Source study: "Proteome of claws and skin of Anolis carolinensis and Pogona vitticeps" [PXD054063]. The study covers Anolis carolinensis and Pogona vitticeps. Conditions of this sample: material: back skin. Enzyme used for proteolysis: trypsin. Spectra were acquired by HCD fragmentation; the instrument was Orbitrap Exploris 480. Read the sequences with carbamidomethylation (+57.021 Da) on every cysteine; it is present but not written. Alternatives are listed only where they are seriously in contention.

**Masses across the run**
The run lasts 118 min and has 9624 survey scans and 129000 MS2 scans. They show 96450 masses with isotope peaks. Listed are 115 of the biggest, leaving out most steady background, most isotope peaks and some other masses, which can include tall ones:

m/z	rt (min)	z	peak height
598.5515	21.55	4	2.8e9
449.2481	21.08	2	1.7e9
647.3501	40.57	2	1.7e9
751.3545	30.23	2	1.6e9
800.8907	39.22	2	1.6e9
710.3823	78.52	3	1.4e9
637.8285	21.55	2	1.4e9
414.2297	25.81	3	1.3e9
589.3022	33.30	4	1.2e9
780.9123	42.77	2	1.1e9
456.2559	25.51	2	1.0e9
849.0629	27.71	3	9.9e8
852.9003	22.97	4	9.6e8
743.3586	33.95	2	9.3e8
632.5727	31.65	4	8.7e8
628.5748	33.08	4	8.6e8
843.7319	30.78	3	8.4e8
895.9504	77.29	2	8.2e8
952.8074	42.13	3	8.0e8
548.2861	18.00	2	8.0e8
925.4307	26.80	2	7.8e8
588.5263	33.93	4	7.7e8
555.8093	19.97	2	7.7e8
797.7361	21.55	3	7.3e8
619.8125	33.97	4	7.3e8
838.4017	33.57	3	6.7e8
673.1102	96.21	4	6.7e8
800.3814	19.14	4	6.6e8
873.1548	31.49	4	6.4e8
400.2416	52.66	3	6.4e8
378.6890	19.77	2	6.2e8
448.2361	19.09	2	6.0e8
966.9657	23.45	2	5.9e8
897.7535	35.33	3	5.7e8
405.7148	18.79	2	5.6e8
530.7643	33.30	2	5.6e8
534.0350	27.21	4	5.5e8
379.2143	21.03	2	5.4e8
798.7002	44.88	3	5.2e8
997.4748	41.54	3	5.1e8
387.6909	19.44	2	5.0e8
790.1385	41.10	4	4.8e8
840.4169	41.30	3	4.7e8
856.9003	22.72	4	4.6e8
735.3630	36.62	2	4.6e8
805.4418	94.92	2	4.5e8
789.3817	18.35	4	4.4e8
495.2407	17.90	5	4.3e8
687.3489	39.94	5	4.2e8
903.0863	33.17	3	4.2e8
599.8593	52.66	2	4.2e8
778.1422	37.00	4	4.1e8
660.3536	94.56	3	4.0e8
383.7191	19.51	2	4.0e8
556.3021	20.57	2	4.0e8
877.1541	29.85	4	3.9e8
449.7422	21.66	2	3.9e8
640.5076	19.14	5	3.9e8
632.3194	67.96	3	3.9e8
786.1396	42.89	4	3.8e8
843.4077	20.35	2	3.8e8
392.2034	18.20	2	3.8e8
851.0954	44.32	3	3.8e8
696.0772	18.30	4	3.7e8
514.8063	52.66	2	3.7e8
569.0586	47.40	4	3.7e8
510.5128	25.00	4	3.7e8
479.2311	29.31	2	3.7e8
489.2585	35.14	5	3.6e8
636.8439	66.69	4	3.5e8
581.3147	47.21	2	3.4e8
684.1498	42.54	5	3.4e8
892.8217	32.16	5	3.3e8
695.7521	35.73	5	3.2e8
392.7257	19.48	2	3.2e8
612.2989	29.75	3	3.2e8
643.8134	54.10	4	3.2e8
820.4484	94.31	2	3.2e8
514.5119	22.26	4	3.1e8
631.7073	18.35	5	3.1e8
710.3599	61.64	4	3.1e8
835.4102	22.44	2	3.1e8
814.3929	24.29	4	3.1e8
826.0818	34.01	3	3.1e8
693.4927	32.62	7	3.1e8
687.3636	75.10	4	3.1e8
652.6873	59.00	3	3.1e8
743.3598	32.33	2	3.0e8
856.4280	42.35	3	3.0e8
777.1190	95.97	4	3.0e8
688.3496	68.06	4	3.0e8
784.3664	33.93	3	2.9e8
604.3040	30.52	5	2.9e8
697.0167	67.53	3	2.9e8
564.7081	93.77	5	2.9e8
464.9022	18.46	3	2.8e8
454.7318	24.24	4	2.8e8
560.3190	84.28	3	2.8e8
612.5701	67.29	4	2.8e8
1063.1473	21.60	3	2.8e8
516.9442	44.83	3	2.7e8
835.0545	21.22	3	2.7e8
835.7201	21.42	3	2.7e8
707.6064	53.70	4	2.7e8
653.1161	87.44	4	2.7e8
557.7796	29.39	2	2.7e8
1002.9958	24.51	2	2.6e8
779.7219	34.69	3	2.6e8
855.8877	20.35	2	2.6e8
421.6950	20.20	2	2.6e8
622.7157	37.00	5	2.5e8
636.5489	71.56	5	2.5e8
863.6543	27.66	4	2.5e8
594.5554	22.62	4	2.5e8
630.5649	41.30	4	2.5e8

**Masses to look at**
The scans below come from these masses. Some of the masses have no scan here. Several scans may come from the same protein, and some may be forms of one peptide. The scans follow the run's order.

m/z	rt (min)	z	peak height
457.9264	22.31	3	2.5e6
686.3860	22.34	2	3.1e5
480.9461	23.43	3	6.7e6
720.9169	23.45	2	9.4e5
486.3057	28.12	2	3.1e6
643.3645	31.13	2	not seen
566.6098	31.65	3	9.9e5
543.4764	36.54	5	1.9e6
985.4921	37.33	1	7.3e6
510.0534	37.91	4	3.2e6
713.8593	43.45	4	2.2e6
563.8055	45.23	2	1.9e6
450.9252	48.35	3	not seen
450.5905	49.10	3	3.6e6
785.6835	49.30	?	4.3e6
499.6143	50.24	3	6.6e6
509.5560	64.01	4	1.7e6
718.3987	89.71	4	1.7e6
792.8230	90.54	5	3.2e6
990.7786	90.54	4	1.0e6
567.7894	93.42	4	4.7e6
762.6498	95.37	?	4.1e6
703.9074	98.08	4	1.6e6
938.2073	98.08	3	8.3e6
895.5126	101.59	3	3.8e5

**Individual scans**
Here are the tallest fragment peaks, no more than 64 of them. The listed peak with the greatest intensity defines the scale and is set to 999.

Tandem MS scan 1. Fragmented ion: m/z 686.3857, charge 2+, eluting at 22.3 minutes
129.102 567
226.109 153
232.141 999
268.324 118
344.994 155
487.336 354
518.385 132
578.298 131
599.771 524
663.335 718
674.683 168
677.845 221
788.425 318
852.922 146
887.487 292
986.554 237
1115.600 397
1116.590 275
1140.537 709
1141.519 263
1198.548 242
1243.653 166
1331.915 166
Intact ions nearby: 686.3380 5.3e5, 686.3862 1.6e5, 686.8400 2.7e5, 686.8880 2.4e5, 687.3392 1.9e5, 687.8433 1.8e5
Potential peptides:
1) KQEVVEGDLRAK (confidence 99%)
From: Titin (TTN, A0ABM5EUM0)
Peak annotations:
* 129.102 = y1-H2O
* 487.336 = y4
* 788.425 = y7
* 887.487 = y8
* 986.554 = y9
* 1115.600 = y10
* 1243.653 = y11

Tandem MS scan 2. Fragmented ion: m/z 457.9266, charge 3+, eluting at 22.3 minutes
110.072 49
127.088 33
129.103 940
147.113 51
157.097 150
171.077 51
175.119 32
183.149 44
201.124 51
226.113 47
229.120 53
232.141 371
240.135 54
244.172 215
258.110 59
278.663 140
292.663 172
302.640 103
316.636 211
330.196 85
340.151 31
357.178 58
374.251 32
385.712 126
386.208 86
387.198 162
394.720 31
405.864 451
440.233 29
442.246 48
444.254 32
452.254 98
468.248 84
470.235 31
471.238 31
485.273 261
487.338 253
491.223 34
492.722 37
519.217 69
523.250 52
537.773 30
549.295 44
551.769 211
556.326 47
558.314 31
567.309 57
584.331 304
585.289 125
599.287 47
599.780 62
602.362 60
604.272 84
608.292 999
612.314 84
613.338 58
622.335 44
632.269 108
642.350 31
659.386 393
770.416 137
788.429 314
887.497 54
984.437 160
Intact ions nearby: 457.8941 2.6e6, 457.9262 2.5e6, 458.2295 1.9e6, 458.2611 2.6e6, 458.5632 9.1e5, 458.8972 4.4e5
Same neutral mass as scan 1, at another charge and at about the same time. The peaks in common include scan 1's y4, y7 and y8.
Potential peptides:
1) KQEVVEGDLRAK (confidence 99%)
From: Titin (TTN, A0ABM5EUM0)
Peak annotations:
* 129.103 = y1-H2O
* 147.113 = y1
* 201.124 = y2-NH3
* 240.135 = b2-NH3
* 244.172 = y4^2
* 330.196 = y6^2
* 357.178 = int QEV
* 374.251 = y3
* 385.712 = b7^2
* 386.208 = b3
* 394.720 = y7^2
* 442.246 = int GDLR
* 444.254 = y8^2
* 452.254 = precursor-NH3^3
* 468.248 = b4-NH3
* 485.273 = b4
* 487.338 = y4
* 549.295 = y10-H2O^2
* 558.314 = y10^2
* 567.309 = b5-NH3
* 584.331 = b5
* 602.362 = y5
* 613.338 = b11^2
* 622.335 = y11^2
* 642.350 = y6-NH3
* 659.386 = y6
* 770.416 = b7
* 788.429 = y7
* 887.497 = y8

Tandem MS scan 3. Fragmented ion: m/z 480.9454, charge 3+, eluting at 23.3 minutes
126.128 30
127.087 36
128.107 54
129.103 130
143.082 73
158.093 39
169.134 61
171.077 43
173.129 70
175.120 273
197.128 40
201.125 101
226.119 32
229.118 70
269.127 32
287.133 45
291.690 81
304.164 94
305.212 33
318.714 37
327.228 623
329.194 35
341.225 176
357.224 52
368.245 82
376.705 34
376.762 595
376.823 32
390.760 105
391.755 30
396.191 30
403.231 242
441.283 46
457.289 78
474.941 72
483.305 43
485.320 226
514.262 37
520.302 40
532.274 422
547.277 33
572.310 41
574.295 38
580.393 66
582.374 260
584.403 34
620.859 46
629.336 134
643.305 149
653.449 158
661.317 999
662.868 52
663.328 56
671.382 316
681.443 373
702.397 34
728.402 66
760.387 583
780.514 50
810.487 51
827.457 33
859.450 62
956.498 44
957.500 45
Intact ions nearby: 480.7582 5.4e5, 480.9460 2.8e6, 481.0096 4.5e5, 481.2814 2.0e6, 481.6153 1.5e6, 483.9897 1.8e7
Potential peptides:
1) VTRKPVVEEVER (confidence 99%)
From: Titin (TTN, A0ABM5EUM0)
Peak annotations:
* 158.093 = y1-NH3
* 169.134 = int PV-CO
* 173.129 = a2
* 175.120 = y1
* 197.128 = int PV
* 201.125 = b2
* 229.118 = int VE
* 287.133 = y2-NH3
* 291.690 = b5^2
* 304.164 = y2
* 341.225 = b6^2
* 357.224 = b3
* 390.760 = b7^2
* 403.231 = y3
* 474.941 = precursor-H2O^3
* 483.305 = int TRKP
* 485.320 = b4
* 514.262 = y4-H2O
* 532.274 = y4
* 582.374 = b5
* 620.859 = y10^2
* 643.305 = y5-H2O
* 653.449 = a6
* 661.317 = y5
* 662.868 = y11-NH3^2
* 671.382 = y11^2
* 681.443 = b6
* 760.387 = y6
* 780.514 = b7
* 859.450 = y7
* 956.498 = y8
* 957.500 = y8 M+1

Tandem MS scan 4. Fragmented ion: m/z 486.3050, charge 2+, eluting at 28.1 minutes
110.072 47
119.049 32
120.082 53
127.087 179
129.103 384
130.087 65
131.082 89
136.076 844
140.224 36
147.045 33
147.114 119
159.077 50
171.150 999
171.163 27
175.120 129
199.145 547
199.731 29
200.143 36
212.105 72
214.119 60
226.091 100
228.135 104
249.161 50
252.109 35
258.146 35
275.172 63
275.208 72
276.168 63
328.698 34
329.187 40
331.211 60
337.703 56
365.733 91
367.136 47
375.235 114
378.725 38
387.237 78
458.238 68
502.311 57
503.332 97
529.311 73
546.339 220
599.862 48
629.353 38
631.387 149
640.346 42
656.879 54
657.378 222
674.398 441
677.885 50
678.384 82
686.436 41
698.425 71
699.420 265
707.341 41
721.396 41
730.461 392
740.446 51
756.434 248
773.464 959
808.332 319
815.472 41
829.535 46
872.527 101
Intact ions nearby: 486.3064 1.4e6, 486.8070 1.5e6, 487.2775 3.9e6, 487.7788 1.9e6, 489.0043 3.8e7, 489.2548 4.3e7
Potential peptides:
1) VVVQK(+43.01)VTR (confidence 90%)
From: Titin (TTN, A0ABM5EUM0)
Peak annotations:
* 171.150 = a2
* 175.120 = y1
* 199.145 = b2
* 200.143 = int VQ-CO
* 228.135 = int VQ
* 276.168 = y2
* 328.698 = y5-H2O^2
* 329.187 = y5-NH3^2
* 337.703 = y5^2
* 375.235 = y3
* 378.725 = y6-NH3^2
* 387.237 = y6^2
* 529.311 = y4-NH3
* 546.339 = y4
* 657.378 = y5-NH3
* 674.398 = y5
* 756.434 = y6-NH3
* 773.464 = y6

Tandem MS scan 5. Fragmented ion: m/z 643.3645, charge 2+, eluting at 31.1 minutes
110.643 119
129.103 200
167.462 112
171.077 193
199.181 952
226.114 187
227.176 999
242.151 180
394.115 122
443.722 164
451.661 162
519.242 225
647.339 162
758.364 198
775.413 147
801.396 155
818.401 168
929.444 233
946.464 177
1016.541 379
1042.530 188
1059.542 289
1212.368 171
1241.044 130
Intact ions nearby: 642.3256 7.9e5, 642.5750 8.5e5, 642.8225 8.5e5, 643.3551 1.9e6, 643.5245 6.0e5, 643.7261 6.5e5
Potential peptides:
1) IIIQQK(+43.01)GDEAK (confidence 35%)
2) anything else (confidence 65%)
From: Titin (TTN, A0ABM5EUM0), if the peptide is right
Peak annotations:
* 129.103 = y1-H2O
* 199.181 = a2
* 227.176 = b2
* 242.151 = int IQ
* 519.242 = y5
* 818.401 = y7
* 929.444 = y8-NH3
* 946.464 = y8
* 1042.530 = y9-NH3
* 1059.542 = y9

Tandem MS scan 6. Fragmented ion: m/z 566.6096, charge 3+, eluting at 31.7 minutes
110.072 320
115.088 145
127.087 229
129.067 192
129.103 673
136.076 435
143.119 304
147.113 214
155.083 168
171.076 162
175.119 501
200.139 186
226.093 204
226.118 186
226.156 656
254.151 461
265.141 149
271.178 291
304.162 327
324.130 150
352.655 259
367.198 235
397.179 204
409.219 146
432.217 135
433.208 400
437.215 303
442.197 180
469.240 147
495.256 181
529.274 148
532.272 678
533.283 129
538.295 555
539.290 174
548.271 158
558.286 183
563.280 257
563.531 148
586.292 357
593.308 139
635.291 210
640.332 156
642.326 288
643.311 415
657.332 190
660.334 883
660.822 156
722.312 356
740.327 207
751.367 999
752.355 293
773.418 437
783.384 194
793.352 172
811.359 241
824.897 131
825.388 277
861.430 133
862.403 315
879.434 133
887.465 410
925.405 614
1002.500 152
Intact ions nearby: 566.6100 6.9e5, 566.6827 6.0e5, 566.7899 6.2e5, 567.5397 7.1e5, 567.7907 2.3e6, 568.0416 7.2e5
Potential peptides:
1) HGEIESSANLQVEER (confidence 99%)
From: Titin (TTN, A0ABM5EUM0)
Peak annotations:
* 110.072 = Imm-H
* 175.119 = y1
* 304.162 = y2
* 324.130 = b3
* 397.179 = b8-H2O^2
* 409.219 = a4
* 433.208 = y3
* 437.215 = b4
* 532.272 = y4
* 642.326 = y5-H2O
* 643.311 = y5-NH3
* 660.334 = y5
* 722.312 = b7-H2O
* 740.327 = b7
* 773.418 = y6
* 793.352 = b8-H2O
* 811.359 = b8
* 887.465 = y7
* 925.405 = b9

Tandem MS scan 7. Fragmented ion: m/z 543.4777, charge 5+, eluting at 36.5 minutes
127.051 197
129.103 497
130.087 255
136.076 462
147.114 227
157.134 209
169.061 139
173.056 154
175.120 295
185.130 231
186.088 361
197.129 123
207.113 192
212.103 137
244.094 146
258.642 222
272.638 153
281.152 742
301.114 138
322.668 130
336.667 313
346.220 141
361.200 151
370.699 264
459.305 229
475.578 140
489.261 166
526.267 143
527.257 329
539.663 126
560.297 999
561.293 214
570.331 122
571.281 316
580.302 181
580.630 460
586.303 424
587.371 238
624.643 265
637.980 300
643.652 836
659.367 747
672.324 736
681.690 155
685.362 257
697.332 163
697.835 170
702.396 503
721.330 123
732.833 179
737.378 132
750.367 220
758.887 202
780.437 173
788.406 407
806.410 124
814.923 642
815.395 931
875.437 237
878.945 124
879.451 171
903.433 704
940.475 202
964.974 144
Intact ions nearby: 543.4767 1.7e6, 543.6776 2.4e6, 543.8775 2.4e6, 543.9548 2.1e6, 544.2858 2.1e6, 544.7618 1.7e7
Potential peptides:
1) IRNCQLGDQGNYRVVCGPHIASAK (confidence 90%)
From: Titin (TTN, A0ABM5EUM0)
Peak annotations:
* 129.103 = y1-H2O
* 130.087 = y1-NH3
* 136.076 = Imm-Y
* 147.114 = y1
* 272.638 = b4^2
* 301.114 = int GDQ
* 336.667 = b5^2
* 561.293 = y11-NH3^2
* 586.303 = y16^3
* 624.643 = y17^3
* 643.652 = y18^3
* 672.324 = b5
* 780.437 = y8
* 806.410 = y15-NH3^2
* 814.923 = y15^2
* 815.395 = y22^3
* 878.945 = y16^2
* 879.451 = y16^2 M+1
* 940.475 = y9
* 964.974 = y18^2

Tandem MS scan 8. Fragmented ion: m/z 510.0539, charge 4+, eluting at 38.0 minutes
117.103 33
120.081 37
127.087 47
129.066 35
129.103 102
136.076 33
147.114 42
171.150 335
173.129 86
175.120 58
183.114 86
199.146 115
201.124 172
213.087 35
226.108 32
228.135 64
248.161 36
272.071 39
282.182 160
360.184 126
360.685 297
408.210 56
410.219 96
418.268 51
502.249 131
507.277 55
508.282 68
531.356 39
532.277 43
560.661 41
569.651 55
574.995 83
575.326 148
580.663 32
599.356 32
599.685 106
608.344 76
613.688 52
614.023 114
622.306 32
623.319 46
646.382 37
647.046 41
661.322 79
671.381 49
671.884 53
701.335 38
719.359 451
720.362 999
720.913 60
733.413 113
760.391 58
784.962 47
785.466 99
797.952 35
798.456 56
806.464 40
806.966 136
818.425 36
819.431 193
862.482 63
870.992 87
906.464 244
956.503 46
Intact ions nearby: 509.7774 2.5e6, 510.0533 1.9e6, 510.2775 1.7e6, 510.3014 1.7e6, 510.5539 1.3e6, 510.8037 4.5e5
Relative to scan 3, the neutral mass is about 596.37 Da heavier. Recurring here: scan 3's y1, y4, y5, y6, y8 and y11^2.
Potential peptides:
1) VVVQK(+43.01)VTRKPVVEEVER (confidence 70%)
2) anything else (confidence 30%)
From: Titin (TTN, A0ABM5EUM0), if the peptide is right
Peak annotations:
* 171.150 = a2
* 175.120 = y1
* 199.146 = b2
* 532.277 = y4
* 580.663 = y14^3
* 613.688 = y15^3
* 614.023 = y15^3 M+1
* 661.322 = y5
* 671.381 = y11^2
* 671.884 = y11^2 M+1
* 720.913 = y12^2
* 760.391 = y6
* 797.952 = y13-NH3^2
* 798.456 = y13-NH3^2 M+1
* 806.464 = y13^2
* 956.503 = y8

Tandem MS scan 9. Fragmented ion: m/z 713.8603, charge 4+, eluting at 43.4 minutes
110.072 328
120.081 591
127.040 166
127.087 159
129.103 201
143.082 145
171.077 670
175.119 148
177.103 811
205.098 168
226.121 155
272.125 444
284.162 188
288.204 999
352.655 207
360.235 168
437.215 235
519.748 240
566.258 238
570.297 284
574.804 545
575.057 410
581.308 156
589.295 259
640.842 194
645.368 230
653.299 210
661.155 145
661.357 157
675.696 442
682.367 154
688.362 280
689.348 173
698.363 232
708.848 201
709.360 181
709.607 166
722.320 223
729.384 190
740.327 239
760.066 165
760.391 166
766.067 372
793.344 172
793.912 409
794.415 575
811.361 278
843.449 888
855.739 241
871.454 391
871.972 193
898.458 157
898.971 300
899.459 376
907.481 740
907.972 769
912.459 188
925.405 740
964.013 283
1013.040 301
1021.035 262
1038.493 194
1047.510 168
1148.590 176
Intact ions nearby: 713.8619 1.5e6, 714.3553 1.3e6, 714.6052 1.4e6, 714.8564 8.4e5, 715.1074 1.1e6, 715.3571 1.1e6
Potential peptides:
1) HGEIESSANLQVEERKQEVVEGDLR selected as M+1 (confidence 95%)
From: Titin (TTN, A0ABM5EUM0)
Peak annotations:
* 110.072 = Imm-H
* 175.119 = y1
* 288.204 = y2
* 437.215 = b4
* 519.748 = b10^2
* 566.258 = b5
* 589.295 = y5
* 653.299 = b6
* 688.362 = y6
* 709.360 = precursor-NH3^4
* 709.607 = precursor-NH3^4 M+1
* 722.320 = b7-H2O
* 729.384 = y12^2
* 740.327 = b7
* 793.344 = b8-H2O
* 793.912 = y13^2
* 794.415 = y13^2 M+1
* 811.361 = b8
* 843.449 = y14^2
* 898.458 = y8-H2O
* 898.971 = y15-NH3^2
* 899.459 = y8-NH3
* 907.481 = y15^2
* 925.405 = b9
* 964.013 = y16^2
* 1021.035 = y17^2
* 1038.493 = b10

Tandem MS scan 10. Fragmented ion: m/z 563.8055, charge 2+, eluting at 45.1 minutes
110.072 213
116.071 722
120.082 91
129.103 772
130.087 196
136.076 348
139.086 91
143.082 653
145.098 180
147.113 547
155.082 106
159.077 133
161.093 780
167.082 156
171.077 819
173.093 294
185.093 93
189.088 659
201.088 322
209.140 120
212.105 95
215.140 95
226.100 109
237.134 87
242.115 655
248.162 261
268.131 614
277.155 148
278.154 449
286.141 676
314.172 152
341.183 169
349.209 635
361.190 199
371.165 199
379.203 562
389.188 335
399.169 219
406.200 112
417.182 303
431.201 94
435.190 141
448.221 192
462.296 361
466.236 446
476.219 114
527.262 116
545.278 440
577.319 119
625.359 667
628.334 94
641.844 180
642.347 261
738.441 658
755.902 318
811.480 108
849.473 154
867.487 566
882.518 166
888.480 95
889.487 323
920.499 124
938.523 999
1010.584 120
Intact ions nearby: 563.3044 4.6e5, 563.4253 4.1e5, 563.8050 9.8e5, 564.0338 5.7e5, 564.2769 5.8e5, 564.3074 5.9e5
Potential peptides:
1) STAELYLTTK (confidence 99%)
From: Titin (TTN, A0ABM5EUM0)
Peak annotations:
* 129.103 = y1-H2O
* 130.087 = y1-NH3
* 136.076 = Imm-Y
* 145.098 = int TA-CO
* 147.113 = y1
* 155.082 = int TA-H2O
* 161.093 = a2
* 171.077 = b2-H2O
* 173.093 = int TA
* 189.088 = b2
* 201.088 = int AE
* 215.140 = int LT
* 242.115 = b3-H2O
* 248.162 = y2
* 277.155 = int LY
* 314.172 = int AEL
* 349.209 = y3
* 406.200 = int ELY
* 462.296 = y4
* 625.359 = y5
* 738.441 = y6
* 849.473 = y7-H2O
* 867.487 = y7
* 938.523 = y8

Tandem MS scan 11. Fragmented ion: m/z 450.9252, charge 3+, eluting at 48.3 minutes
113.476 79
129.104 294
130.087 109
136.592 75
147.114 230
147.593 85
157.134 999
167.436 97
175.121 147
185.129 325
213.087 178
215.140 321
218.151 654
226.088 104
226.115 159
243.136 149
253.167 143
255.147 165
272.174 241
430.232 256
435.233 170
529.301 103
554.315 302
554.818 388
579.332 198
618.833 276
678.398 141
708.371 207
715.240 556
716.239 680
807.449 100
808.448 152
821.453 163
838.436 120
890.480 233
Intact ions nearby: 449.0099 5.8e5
Potential peptides:
1) LEIRPPDVPDAK selected as M+1 (confidence 99%)
From: Titin (TTN, A0ABM5EUM0)
Peak annotations:
* 129.104 = y1-H2O
* 130.087 = y1-NH3
* 147.114 = y1
* 215.140 = a2
* 218.151 = y2
* 243.136 = b2
* 430.232 = y4
* 529.301 = y5
* 554.315 = y10^2
* 554.818 = y10^2 M+1
* 618.833 = y11^2
* 821.453 = b7
* 838.436 = y8

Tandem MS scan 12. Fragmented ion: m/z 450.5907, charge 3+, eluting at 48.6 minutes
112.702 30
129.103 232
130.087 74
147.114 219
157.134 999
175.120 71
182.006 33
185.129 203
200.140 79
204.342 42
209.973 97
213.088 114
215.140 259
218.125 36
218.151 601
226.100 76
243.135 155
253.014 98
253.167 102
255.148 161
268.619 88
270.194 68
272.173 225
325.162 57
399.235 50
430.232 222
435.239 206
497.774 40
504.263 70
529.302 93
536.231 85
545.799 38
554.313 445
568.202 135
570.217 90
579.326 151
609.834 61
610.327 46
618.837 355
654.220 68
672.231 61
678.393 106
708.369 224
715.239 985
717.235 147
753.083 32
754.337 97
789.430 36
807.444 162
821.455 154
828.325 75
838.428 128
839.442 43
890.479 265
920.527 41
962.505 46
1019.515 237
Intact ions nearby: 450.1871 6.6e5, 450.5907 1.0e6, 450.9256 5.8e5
Potential peptides:
1) LEIRPPDVPDAK (confidence 99%)
From: Titin (TTN, A0ABM5EUM0)
Peak annotations:
* 129.103 = y1-H2O
* 130.087 = y1-NH3
* 147.114 = y1
* 200.140 = y2-H2O
* 215.140 = a2
* 218.151 = y2
* 243.135 = b2
* 399.235 = int EIR
* 430.232 = y4
* 497.774 = y9^2
* 529.302 = y5
* 545.799 = y10-NH3^2
* 554.313 = y10^2
* 609.834 = y11-H2O^2
* 610.327 = y11-NH3^2
* 618.837 = y11^2
* 821.455 = b7
* 838.428 = y8
* 920.527 = b8

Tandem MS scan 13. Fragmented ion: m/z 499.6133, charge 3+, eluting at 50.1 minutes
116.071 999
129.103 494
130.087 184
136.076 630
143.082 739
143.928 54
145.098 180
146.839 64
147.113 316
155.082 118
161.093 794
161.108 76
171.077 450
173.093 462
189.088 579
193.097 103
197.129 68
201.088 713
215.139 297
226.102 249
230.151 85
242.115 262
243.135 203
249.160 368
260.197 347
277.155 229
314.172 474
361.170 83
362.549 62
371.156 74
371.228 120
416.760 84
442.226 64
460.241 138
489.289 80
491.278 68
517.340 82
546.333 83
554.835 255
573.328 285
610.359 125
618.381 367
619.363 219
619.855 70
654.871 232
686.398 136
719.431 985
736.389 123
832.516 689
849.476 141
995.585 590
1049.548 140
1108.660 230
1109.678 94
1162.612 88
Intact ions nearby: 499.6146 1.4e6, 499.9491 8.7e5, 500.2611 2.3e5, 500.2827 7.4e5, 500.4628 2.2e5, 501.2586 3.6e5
Compared with scan 10, the neutral mass is about 370.22 Da heavier. Shared peaks include scan 10's b2 and y1. Shifted by that mass: scan 10's y2 to 618.381 (y5 here), y3 to 719.431 (y6 here), y4 to 832.516 (y7 here), y5 to 995.585 (y8 here), y6 to 1108.660 (y9 here).
Potential peptides:
1) STAELYLTTKEIK (confidence 99%)
From: Titin (TTN, A0ABM5EUM0)
Peak annotations:
* 129.103 = y1-H2O
* 130.087 = y1-NH3
* 136.076 = Imm-Y
* 145.098 = int TA-CO
* 147.113 = y1
* 155.082 = int TA-H2O
* 161.093 = a2
* 171.077 = b2-H2O
* 173.093 = int TA
* 189.088 = b2
* 197.129 = int LT-H2O
* 201.088 = int AE
* 215.139 = int LT
* 230.151 = int TK
* 242.115 = b3-H2O
* 243.135 = int EL
* 249.160 = int LY-CO
* 260.197 = y2
* 277.155 = int LY
* 314.172 = int AEL
* 371.156 = b4-H2O
* 371.228 = y3-H2O
* 416.760 = y7^2
* 460.241 = int TTKE
* 489.289 = y8-H2O^2
* 517.340 = y4
* 554.835 = y9^2
* 610.359 = y10-H2O^2
* 618.381 = y5
* 619.363 = y10^2
* 654.871 = y11^2
* 719.431 = y6
* 832.516 = y7
* 995.585 = y8
* 1108.660 = y9

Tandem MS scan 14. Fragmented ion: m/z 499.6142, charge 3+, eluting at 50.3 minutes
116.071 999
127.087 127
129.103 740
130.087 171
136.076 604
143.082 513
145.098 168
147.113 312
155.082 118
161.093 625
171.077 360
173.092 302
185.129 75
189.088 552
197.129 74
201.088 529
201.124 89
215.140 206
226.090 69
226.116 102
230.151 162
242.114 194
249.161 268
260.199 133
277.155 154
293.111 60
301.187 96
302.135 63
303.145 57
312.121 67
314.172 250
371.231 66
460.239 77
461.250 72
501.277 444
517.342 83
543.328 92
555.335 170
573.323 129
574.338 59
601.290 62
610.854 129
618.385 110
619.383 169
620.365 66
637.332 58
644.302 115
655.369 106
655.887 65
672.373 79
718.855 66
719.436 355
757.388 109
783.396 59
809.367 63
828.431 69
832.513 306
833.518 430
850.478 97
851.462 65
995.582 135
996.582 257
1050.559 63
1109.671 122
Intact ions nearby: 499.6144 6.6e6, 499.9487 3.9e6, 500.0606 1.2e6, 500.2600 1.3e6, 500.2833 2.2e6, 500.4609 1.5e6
Same precursor as scan 13 and at about the same time. Shared peaks include that scan's b2, y1, y2, y4, y5, y6, y7 and y8.
Potential peptides:
1) STAELYLTTKEIK (confidence 99%)
From: Titin (TTN, A0ABM5EUM0)
Peak annotations:
* 129.103 = y1-H2O
* 130.087 = y1-NH3
* 136.076 = Imm-Y
* 147.113 = y1
* 161.093 = a2
* 171.077 = b2-H2O
* 189.088 = b2
* 242.114 = b3-H2O
* 260.199 = y2
* 301.187 = y5-NH3^2
* 302.135 = int TAE
* 314.172 = int AEL
* 371.231 = y3-H2O
* 460.239 = int TTKE
* 517.342 = y4
* 618.385 = y5
* 719.436 = y6
* 832.513 = y7
* 995.582 = y8

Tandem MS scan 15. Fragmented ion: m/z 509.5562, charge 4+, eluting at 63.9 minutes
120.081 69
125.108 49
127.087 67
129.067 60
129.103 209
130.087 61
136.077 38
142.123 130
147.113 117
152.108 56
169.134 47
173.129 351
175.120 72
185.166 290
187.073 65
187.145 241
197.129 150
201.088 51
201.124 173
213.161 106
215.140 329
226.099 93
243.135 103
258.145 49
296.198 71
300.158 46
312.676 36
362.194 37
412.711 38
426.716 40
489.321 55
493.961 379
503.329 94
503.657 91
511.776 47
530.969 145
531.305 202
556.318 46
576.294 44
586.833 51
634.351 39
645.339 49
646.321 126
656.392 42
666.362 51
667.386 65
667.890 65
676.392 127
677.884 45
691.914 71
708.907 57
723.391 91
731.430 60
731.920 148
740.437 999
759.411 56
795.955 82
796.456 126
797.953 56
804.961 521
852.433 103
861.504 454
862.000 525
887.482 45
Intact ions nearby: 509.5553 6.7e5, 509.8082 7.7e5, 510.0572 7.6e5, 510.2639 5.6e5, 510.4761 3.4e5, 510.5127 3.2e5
Potential peptides:
1) LTVIEPAIERPLRDTALK (confidence 90%)
From: Titin (TTN, A0ABM5EUM0)
Peak annotations:
* 129.103 = y1-H2O
* 130.087 = y1-NH3
* 147.113 = y1
* 173.129 = int TV-CO
* 185.166 = int VI-CO
* 187.145 = a2
* 197.129 = b2-H2O
* 201.124 = int TV
* 213.161 = int VI
* 215.140 = b2
* 243.135 = int IE
* 296.198 = b3-H2O
* 493.961 = y13^3
* 656.392 = y11^2
* 691.914 = y12^2
* 731.430 = y13-H2O^2
* 731.920 = y13-NH3^2
* 740.437 = y13^2
* 795.955 = y14-H2O^2
* 796.456 = y14-H2O^2 M+1
* 804.961 = y14^2
* 861.504 = y15^2
* 862.000 = y15^2 M+1

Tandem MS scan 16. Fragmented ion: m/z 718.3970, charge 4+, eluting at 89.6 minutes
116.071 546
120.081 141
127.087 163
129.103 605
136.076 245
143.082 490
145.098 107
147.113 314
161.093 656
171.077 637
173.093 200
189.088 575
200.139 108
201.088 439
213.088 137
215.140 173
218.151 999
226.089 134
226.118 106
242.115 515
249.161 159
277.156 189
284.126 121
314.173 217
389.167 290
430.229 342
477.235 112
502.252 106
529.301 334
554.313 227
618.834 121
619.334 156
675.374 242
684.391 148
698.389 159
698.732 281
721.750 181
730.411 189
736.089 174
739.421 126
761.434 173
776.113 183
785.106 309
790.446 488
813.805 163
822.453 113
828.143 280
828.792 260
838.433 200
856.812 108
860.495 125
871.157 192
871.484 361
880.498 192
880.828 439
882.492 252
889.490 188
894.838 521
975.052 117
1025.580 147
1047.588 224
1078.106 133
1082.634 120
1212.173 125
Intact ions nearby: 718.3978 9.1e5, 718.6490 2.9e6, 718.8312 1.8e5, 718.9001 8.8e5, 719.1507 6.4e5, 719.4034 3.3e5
Potential peptides:
1) STAELYLTTK(+43.01)EIKLEIRPPDVPDAK (confidence 35%)
2) anything else (confidence 65%)
From: Titin (TTN, A0ABM5EUM0), if the peptide is right
Peak annotations:
* 129.103 = y1-H2O
* 136.076 = Imm-Y
* 145.098 = int TA-CO
* 147.113 = y1
* 161.093 = a2
* 171.077 = b2-H2O
* 173.093 = int TA
* 189.088 = b2
* 200.139 = y2-H2O
* 201.088 = int AE
* 213.088 = int PD
* 215.140 = int LT
* 218.151 = y2
* 242.115 = b3-H2O
* 249.161 = int LY-CO
* 277.156 = int LY
* 284.126 = int PDA
* 314.173 = int AEL
* 389.167 = b4
* 430.229 = y4
* 477.235 = int AELY
* 502.252 = b5
* 529.301 = y5
* 554.313 = y10^2
* 618.834 = y11^2
* 619.334 = y11^2 M+1
* 675.374 = y12^2
* 698.389 = y18^3
* 730.411 = y13-H2O^2
* 736.089 = y19^3
* 739.421 = y13^2
* 790.446 = y20^3
* 828.143 = y21^3
* 838.433 = y8
* 860.495 = y15^2
* 871.157 = y22^3
* 871.484 = y22^3 M+1
* 882.492 = b15^2
* 894.838 = y23^3
* 1212.173 = b21-H2O^2

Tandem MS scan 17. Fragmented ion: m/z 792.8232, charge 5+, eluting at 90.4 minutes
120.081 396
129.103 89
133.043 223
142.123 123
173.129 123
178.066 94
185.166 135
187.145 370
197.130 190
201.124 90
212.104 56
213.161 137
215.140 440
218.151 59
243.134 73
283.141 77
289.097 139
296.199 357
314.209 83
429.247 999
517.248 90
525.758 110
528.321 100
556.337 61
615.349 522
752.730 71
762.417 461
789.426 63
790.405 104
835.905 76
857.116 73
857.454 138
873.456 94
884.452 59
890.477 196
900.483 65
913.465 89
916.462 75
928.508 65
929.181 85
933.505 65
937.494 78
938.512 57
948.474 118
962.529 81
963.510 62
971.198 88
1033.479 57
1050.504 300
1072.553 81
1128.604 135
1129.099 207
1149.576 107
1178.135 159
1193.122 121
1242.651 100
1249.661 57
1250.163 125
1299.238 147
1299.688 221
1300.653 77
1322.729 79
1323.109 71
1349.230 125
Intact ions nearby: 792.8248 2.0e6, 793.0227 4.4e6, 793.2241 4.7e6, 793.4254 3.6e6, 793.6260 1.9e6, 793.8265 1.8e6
Potential peptides:
1) LTVIEPAIERPLRDTALKEGFTCSLVCQFSVPNAK (confidence 90%)
From: Titin (TTN, A0ABM5EUM0)
Peak annotations:
* 120.081 = Imm-F
* 129.103 = y1-H2O
* 133.043 = Imm-C(cam)
* 185.166 = int VI-CO
* 187.145 = a2
* 197.130 = b2-H2O
* 201.124 = y2-NH3
* 212.104 = int PN
* 213.161 = int VI
* 215.140 = b2
* 218.151 = y2
* 243.134 = int IE
* 283.141 = int PNA
* 289.097 = int CQ
* 296.199 = b3-H2O
* 314.209 = b3
* 429.247 = y4
* 517.248 = y9-NH3^2
* 525.758 = y9^2
* 528.321 = y5
* 556.337 = b5
* 615.349 = y6
* 762.417 = y7
* 789.426 = precursor-NH3^5
* 873.456 = y8-NH3
* 890.477 = y8
* 1033.479 = y9-NH3
* 1050.504 = y9
* 1149.576 = y10

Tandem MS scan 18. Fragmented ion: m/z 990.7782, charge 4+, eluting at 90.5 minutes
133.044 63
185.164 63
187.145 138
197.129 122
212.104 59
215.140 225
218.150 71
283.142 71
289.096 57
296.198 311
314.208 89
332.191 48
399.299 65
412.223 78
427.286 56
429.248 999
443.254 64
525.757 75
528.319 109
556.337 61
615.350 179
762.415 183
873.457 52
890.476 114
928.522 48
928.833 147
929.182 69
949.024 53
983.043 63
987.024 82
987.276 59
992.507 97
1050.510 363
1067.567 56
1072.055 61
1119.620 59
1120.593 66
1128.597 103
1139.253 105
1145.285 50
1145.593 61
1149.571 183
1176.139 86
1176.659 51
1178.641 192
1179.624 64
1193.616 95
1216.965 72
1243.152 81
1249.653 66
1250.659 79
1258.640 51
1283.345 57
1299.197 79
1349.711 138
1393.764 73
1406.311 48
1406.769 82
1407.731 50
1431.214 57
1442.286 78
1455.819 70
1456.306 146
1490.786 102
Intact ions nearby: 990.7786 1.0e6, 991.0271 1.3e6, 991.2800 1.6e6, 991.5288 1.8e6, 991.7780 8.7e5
Same neutral mass as scan 17, at another charge and at about the same time. The peaks in common include scan 17's y4, y5, y6, y7, y8, y9, y9^2 and y10.
Potential peptides:
1) LTVIEPAIERPLRDTALKEGFTCSLVCQFSVPNAK (confidence 90%)
From: Titin (TTN, A0ABM5EUM0)
Peak annotations:
* 133.044 = Imm-C(cam)
* 187.145 = a2
* 197.129 = b2-H2O
* 212.104 = int PN
* 215.140 = b2
* 218.150 = y2
* 283.142 = int PNA
* 289.096 = int CQ
* 296.198 = b3-H2O
* 314.208 = b3
* 332.191 = y3
* 399.299 = a4
* 412.223 = y4-NH3
* 427.286 = b4
* 429.248 = y4
* 443.254 = int TVIE
* 525.757 = y9^2
* 528.319 = y5
* 556.337 = b5
* 615.350 = y6
* 762.415 = y7
* 873.457 = y8-NH3
* 890.476 = y8
* 1050.510 = y9
* 1149.571 = y10
* 1349.711 = y12
* 1455.819 = b26^2

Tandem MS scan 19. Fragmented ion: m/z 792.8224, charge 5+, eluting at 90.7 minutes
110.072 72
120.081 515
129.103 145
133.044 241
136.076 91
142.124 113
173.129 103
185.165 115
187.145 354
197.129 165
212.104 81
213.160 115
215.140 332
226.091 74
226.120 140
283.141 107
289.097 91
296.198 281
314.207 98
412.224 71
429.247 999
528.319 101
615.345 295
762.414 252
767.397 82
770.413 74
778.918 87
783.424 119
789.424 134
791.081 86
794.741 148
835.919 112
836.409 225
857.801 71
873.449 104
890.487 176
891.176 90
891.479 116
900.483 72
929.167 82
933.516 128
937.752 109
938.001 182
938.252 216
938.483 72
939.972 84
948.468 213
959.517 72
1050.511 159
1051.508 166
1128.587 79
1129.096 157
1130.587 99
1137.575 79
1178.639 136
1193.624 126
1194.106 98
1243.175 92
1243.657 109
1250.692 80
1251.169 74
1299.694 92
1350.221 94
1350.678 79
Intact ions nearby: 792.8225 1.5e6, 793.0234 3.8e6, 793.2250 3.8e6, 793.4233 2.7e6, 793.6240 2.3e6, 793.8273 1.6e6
The same precursor as scan 17 and at about the same time. Recurring here: that scan's b2, b3, y4, y5, y6, y7, y8 and y9.
Potential peptides:
1) LTVIEPAIERPLRDTALKEGFTCSLVCQFSVPNAK (confidence 60%)
2) anything else (confidence 40%)
From: Titin (TTN, A0ABM5EUM0), if the peptide is right
Peak annotations:
* 120.081 = Imm-F
* 129.103 = y1-H2O
* 133.044 = Imm-C(cam)
* 185.165 = int VI-CO
* 187.145 = a2
* 197.129 = b2-H2O
* 212.104 = int PN
* 213.160 = int VI
* 215.140 = b2
* 283.141 = int PNA
* 289.097 = int CQ
* 296.198 = b3-H2O
* 314.207 = b3
* 412.224 = y4-NH3
* 429.247 = y4
* 528.319 = y5
* 615.345 = y6
* 762.414 = y7
* 789.424 = precursor-NH3^5
* 873.449 = y8-NH3
* 890.487 = y8
* 1050.511 = y9
* 1051.508 = y9 M+1

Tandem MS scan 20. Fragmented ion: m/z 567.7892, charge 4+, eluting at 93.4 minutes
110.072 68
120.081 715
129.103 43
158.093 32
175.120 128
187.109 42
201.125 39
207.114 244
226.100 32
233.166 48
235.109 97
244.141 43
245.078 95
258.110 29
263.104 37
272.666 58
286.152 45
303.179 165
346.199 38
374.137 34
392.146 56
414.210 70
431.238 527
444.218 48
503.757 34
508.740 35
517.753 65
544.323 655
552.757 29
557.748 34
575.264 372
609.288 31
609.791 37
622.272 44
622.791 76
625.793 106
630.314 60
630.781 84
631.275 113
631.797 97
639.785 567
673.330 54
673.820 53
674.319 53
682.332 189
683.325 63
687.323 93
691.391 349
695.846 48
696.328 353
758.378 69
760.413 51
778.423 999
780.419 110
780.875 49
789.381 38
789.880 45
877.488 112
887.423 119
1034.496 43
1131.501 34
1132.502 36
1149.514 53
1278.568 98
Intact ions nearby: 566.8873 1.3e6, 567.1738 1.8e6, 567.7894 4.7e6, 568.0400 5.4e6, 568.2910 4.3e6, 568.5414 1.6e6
Potential peptides:
1) SRKEEQEFDELVSFIQQR (confidence 99%)
From: Titin (TTN, A0ABM5EUM0)
Peak annotations:
* 120.081 = Imm-F
* 158.093 = y1-NH3
* 175.120 = y1
* 187.109 = int VS
* 207.114 = int SF-CO
* 235.109 = int SF
* 244.141 = b2
* 245.078 = int DE
* 258.110 = int EQ
* 263.104 = int FD
* 272.666 = y4^2
* 286.152 = y2-NH3
* 303.179 = y2
* 346.199 = y5^2
* 374.137 = int EFD-H2O
* 392.146 = int EFD
* 414.210 = y3-NH3
* 431.238 = y3
* 444.218 = b7^2
* 508.740 = b8-H2O^2
* 517.753 = b8^2
* 544.323 = y4
* 575.264 = b9^2
* 630.781 = b10-H2O^2
* 631.275 = b10-NH3^2
* 639.785 = b10^2
* 687.323 = b11-H2O^2
* 691.391 = y5
* 696.328 = b11^2
* 758.378 = b6
* 760.413 = y6-H2O
* 778.423 = y6
* 780.875 = b13-NH3^2
* 789.381 = b13^2
* 789.880 = b13^2 M+1
* 877.488 = y7
* 887.423 = b7
* 1034.496 = b8
* 1131.501 = b9-H2O
* 1132.502 = b9-NH3
* 1149.514 = b9
* 1278.568 = b10

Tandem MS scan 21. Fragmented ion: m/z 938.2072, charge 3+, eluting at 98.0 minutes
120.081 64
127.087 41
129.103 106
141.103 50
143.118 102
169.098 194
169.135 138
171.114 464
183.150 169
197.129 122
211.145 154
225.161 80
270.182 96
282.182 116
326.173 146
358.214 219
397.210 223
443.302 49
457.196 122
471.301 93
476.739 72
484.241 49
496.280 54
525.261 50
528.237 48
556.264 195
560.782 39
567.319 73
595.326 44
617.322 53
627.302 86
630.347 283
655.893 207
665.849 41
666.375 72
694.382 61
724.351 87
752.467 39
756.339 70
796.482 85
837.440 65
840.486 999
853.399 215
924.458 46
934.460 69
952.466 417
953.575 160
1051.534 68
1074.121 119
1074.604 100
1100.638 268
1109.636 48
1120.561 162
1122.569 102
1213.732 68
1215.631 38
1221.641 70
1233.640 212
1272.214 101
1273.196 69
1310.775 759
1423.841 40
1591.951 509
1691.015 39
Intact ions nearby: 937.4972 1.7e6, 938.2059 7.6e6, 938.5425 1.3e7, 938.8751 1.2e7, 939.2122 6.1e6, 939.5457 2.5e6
Potential peptides:
1) VAVPVEAPTEEVPALPIFIPLPEEKK (confidence 90%)
From: Titin (TTN, A0ABM5EUM0)
Peak annotations:
* 120.081 = Imm-F
* 129.103 = y1-H2O
* 141.103 = int AP-CO
* 143.118 = a2
* 169.098 = int AP
* 169.135 = int VP-CO
* 171.114 = b2
* 183.150 = int LP-CO
* 197.129 = int VP
* 211.145 = int LP
* 270.182 = b3
* 282.182 = int PAL
* 326.173 = int PVE
* 358.214 = int PIF
* 397.210 = int PVEA
* 457.196 = int PTEE
* 471.301 = int LPIF
* 484.241 = int PEEK
* 556.264 = int PTEEV
* 630.347 = y5
* 655.893 = y11^2
* 666.375 = b7
* 694.382 = int PLPEEK
* 796.482 = y14^2
* 840.486 = y7
* 953.575 = y8
* 1074.121 = y19^2
* 1100.638 = y9
* 1109.636 = y20^2
* 1122.569 = b11
* 1213.732 = y10
* 1221.641 = b12
* 1272.214 = y23^2
* 1310.775 = y11
* 1423.841 = y12
* 1591.951 = y14
* 1691.015 = y15

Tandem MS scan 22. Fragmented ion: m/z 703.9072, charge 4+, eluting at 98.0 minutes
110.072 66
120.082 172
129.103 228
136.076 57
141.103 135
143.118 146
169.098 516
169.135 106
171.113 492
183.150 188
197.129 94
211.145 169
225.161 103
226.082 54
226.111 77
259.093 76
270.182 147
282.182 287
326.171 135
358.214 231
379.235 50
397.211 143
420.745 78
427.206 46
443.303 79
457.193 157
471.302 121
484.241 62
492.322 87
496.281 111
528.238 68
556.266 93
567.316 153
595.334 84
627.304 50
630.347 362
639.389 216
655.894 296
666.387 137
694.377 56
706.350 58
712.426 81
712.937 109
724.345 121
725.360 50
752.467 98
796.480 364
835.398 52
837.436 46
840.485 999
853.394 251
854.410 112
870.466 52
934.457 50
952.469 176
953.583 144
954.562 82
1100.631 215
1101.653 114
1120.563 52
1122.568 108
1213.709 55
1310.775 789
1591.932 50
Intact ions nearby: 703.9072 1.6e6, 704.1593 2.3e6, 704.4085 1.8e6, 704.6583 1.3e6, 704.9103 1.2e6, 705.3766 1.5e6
The same neutral mass as scan 21, in a different charge state and at about the same time. The peaks in common include that scan's y7, y8, y9, y10, y11, y11^2, y14 and y14^2.
Potential peptides:
1) VAVPVEAPTEEVPALPIFIPLPEEKK (confidence 90%)
From: Titin (TTN, A0ABM5EUM0)
Peak annotations:
* 120.082 = Imm-F
* 129.103 = y1-H2O
* 141.103 = int AP-CO
* 143.118 = a2
* 169.098 = int AP
* 169.135 = int VP-CO
* 171.113 = b2
* 183.150 = int LP-CO
* 197.129 = int VP
* 211.145 = int LP
* 259.093 = int EE
* 270.182 = b3
* 282.182 = int PAL
* 326.171 = int PVE
* 358.214 = int PIF
* 379.235 = int PALP
* 397.211 = int PVEA
* 420.745 = y7^2
* 457.193 = int PTEE
* 484.241 = int PEEK
* 492.322 = int PALPI
* 556.266 = int PTEEV
* 595.334 = b6
* 630.347 = y5
* 639.389 = int PALPIF
* 655.894 = y11^2
* 666.387 = b7
* 694.377 = int PLPEEK
* 712.426 = y12^2
* 796.480 = y14^2
* 840.485 = y7
* 953.583 = y8
* 1100.631 = y9
* 1122.568 = b11
* 1213.709 = y10
* 1310.775 = y11
* 1591.932 = y14

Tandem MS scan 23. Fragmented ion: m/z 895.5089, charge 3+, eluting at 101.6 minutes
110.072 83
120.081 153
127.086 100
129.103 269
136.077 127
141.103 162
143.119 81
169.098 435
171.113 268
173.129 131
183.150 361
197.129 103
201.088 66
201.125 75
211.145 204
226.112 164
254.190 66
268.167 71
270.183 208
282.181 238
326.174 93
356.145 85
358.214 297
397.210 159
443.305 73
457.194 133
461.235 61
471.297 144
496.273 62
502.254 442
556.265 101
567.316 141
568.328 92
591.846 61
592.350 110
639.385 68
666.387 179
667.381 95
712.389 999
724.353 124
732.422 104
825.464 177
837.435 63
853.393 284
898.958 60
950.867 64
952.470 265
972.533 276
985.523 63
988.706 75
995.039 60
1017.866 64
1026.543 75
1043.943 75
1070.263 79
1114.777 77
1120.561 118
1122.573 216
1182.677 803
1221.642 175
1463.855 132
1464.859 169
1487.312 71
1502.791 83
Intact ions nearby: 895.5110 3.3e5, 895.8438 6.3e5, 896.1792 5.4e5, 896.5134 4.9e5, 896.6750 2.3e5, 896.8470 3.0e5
Compared with scan 22, the neutral mass is about 128.09 Da lighter. Shared peaks include scan 22's b2, b3, b7 and b11. Shifted by that mass, divided by the ion's charge: scan 22's y5 to 502.254 (y4 here), y7 to 712.389 (y6 here), y9 to 972.533 (y8 here), y11 to 1182.677 (y10 here), y11^2 to 591.846 (y10^2 here).
Potential peptides:
1) VAVPVEAPTEEVPALPIFIPLPEEK (confidence 90%)
From: Titin (TTN, A0ABM5EUM0)
Peak annotations:
* 120.081 = Imm-F
* 129.103 = y1-H2O
* 141.103 = int AP-CO
* 143.119 = a2
* 169.098 = int AP
* 171.113 = b2
* 183.150 = int LP-CO
* 197.129 = int VP
* 201.088 = int EA
* 211.145 = int LP
* 268.167 = int AVP
* 270.183 = b3
* 282.181 = int PAL
* 326.174 = int PVE
* 356.145 = int PEE
* 358.214 = int PIF
* 397.210 = int PVEA
* 457.194 = int PTEE
* 471.297 = int LPIF
* 502.254 = y4
* 556.265 = int PTEEV
* 591.846 = y10^2
* 639.385 = y11-H2O^2
* 666.387 = b7
* 712.389 = y6
* 732.422 = y13^2
* 825.464 = y7
* 972.533 = y8
* 1122.573 = b11
* 1182.677 = y10
* 1221.642 = b12
* 1463.855 = y13
* 1464.859 = y13 M+1
* 1502.791 = b15

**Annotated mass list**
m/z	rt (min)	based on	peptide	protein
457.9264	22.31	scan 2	KQEVVEGDLRAK	TTN
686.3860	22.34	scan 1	KQEVVEGDLRAK	TTN
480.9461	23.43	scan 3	VTRKPVVEEVER	TTN
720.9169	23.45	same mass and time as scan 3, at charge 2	VTRKPVVEEVER	TTN
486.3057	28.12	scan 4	VVVQK(+43.01)VTR	TTN
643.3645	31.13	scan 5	IIIQQK(+43.01)GDEAK (only a guess)	TTN, if the peptide is right
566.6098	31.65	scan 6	HGEIESSANLQVEER	TTN
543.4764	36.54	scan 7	IRNCQLGDQGNYRVVCGPHIASAK	TTN
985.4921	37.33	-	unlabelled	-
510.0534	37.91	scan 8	VVVQK(+43.01)VTRKPVVEEVER (uncertain)	TTN, if the peptide is right
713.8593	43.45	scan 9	HGEIESSANLQVEERKQEVVEGDLR selected as M+1	TTN
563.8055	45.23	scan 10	STAELYLTTK	TTN
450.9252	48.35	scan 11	LEIRPPDVPDAK selected as M+1	TTN
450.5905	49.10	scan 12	LEIRPPDVPDAK	TTN
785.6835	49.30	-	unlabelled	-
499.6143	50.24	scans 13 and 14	STAELYLTTKEIK	TTN
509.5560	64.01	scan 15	LTVIEPAIERPLRDTALK	TTN
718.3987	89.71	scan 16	STAELYLTTK(+43.01)EIKLEIRPPDVPDAK (only a guess)	TTN, if the peptide is right
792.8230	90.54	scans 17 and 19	LTVIEPAIERPLRDTALKEGFTCSLVCQFSVPNAK	TTN
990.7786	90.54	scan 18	LTVIEPAIERPLRDTALKEGFTCSLVCQFSVPNAK	TTN
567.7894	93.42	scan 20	SRKEEQEFDELVSFIQQR	TTN
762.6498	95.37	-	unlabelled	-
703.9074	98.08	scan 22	VAVPVEAPTEEVPALPIFIPLPEEKK	TTN
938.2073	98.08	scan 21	VAVPVEAPTEEVPALPIFIPLPEEKK	TTN
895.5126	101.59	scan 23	VAVPVEAPTEEVPALPIFIPLPEEK	TTN

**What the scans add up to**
- Scans 1, 2, 3, 4, 6, 7, 9, 10, 11, 12, 13, 14, 15, 17, 18, 20, 21, 22 and 23: 14 peptides of Titin (TTN, A0ABM5EUM0). These scans cover residues 9726-9752, 9824-9841, 9908-9966, 10110-10160 and 10296-10312 of its 35318 residues. Scans 5, 8, 16 and 19 may belong here too.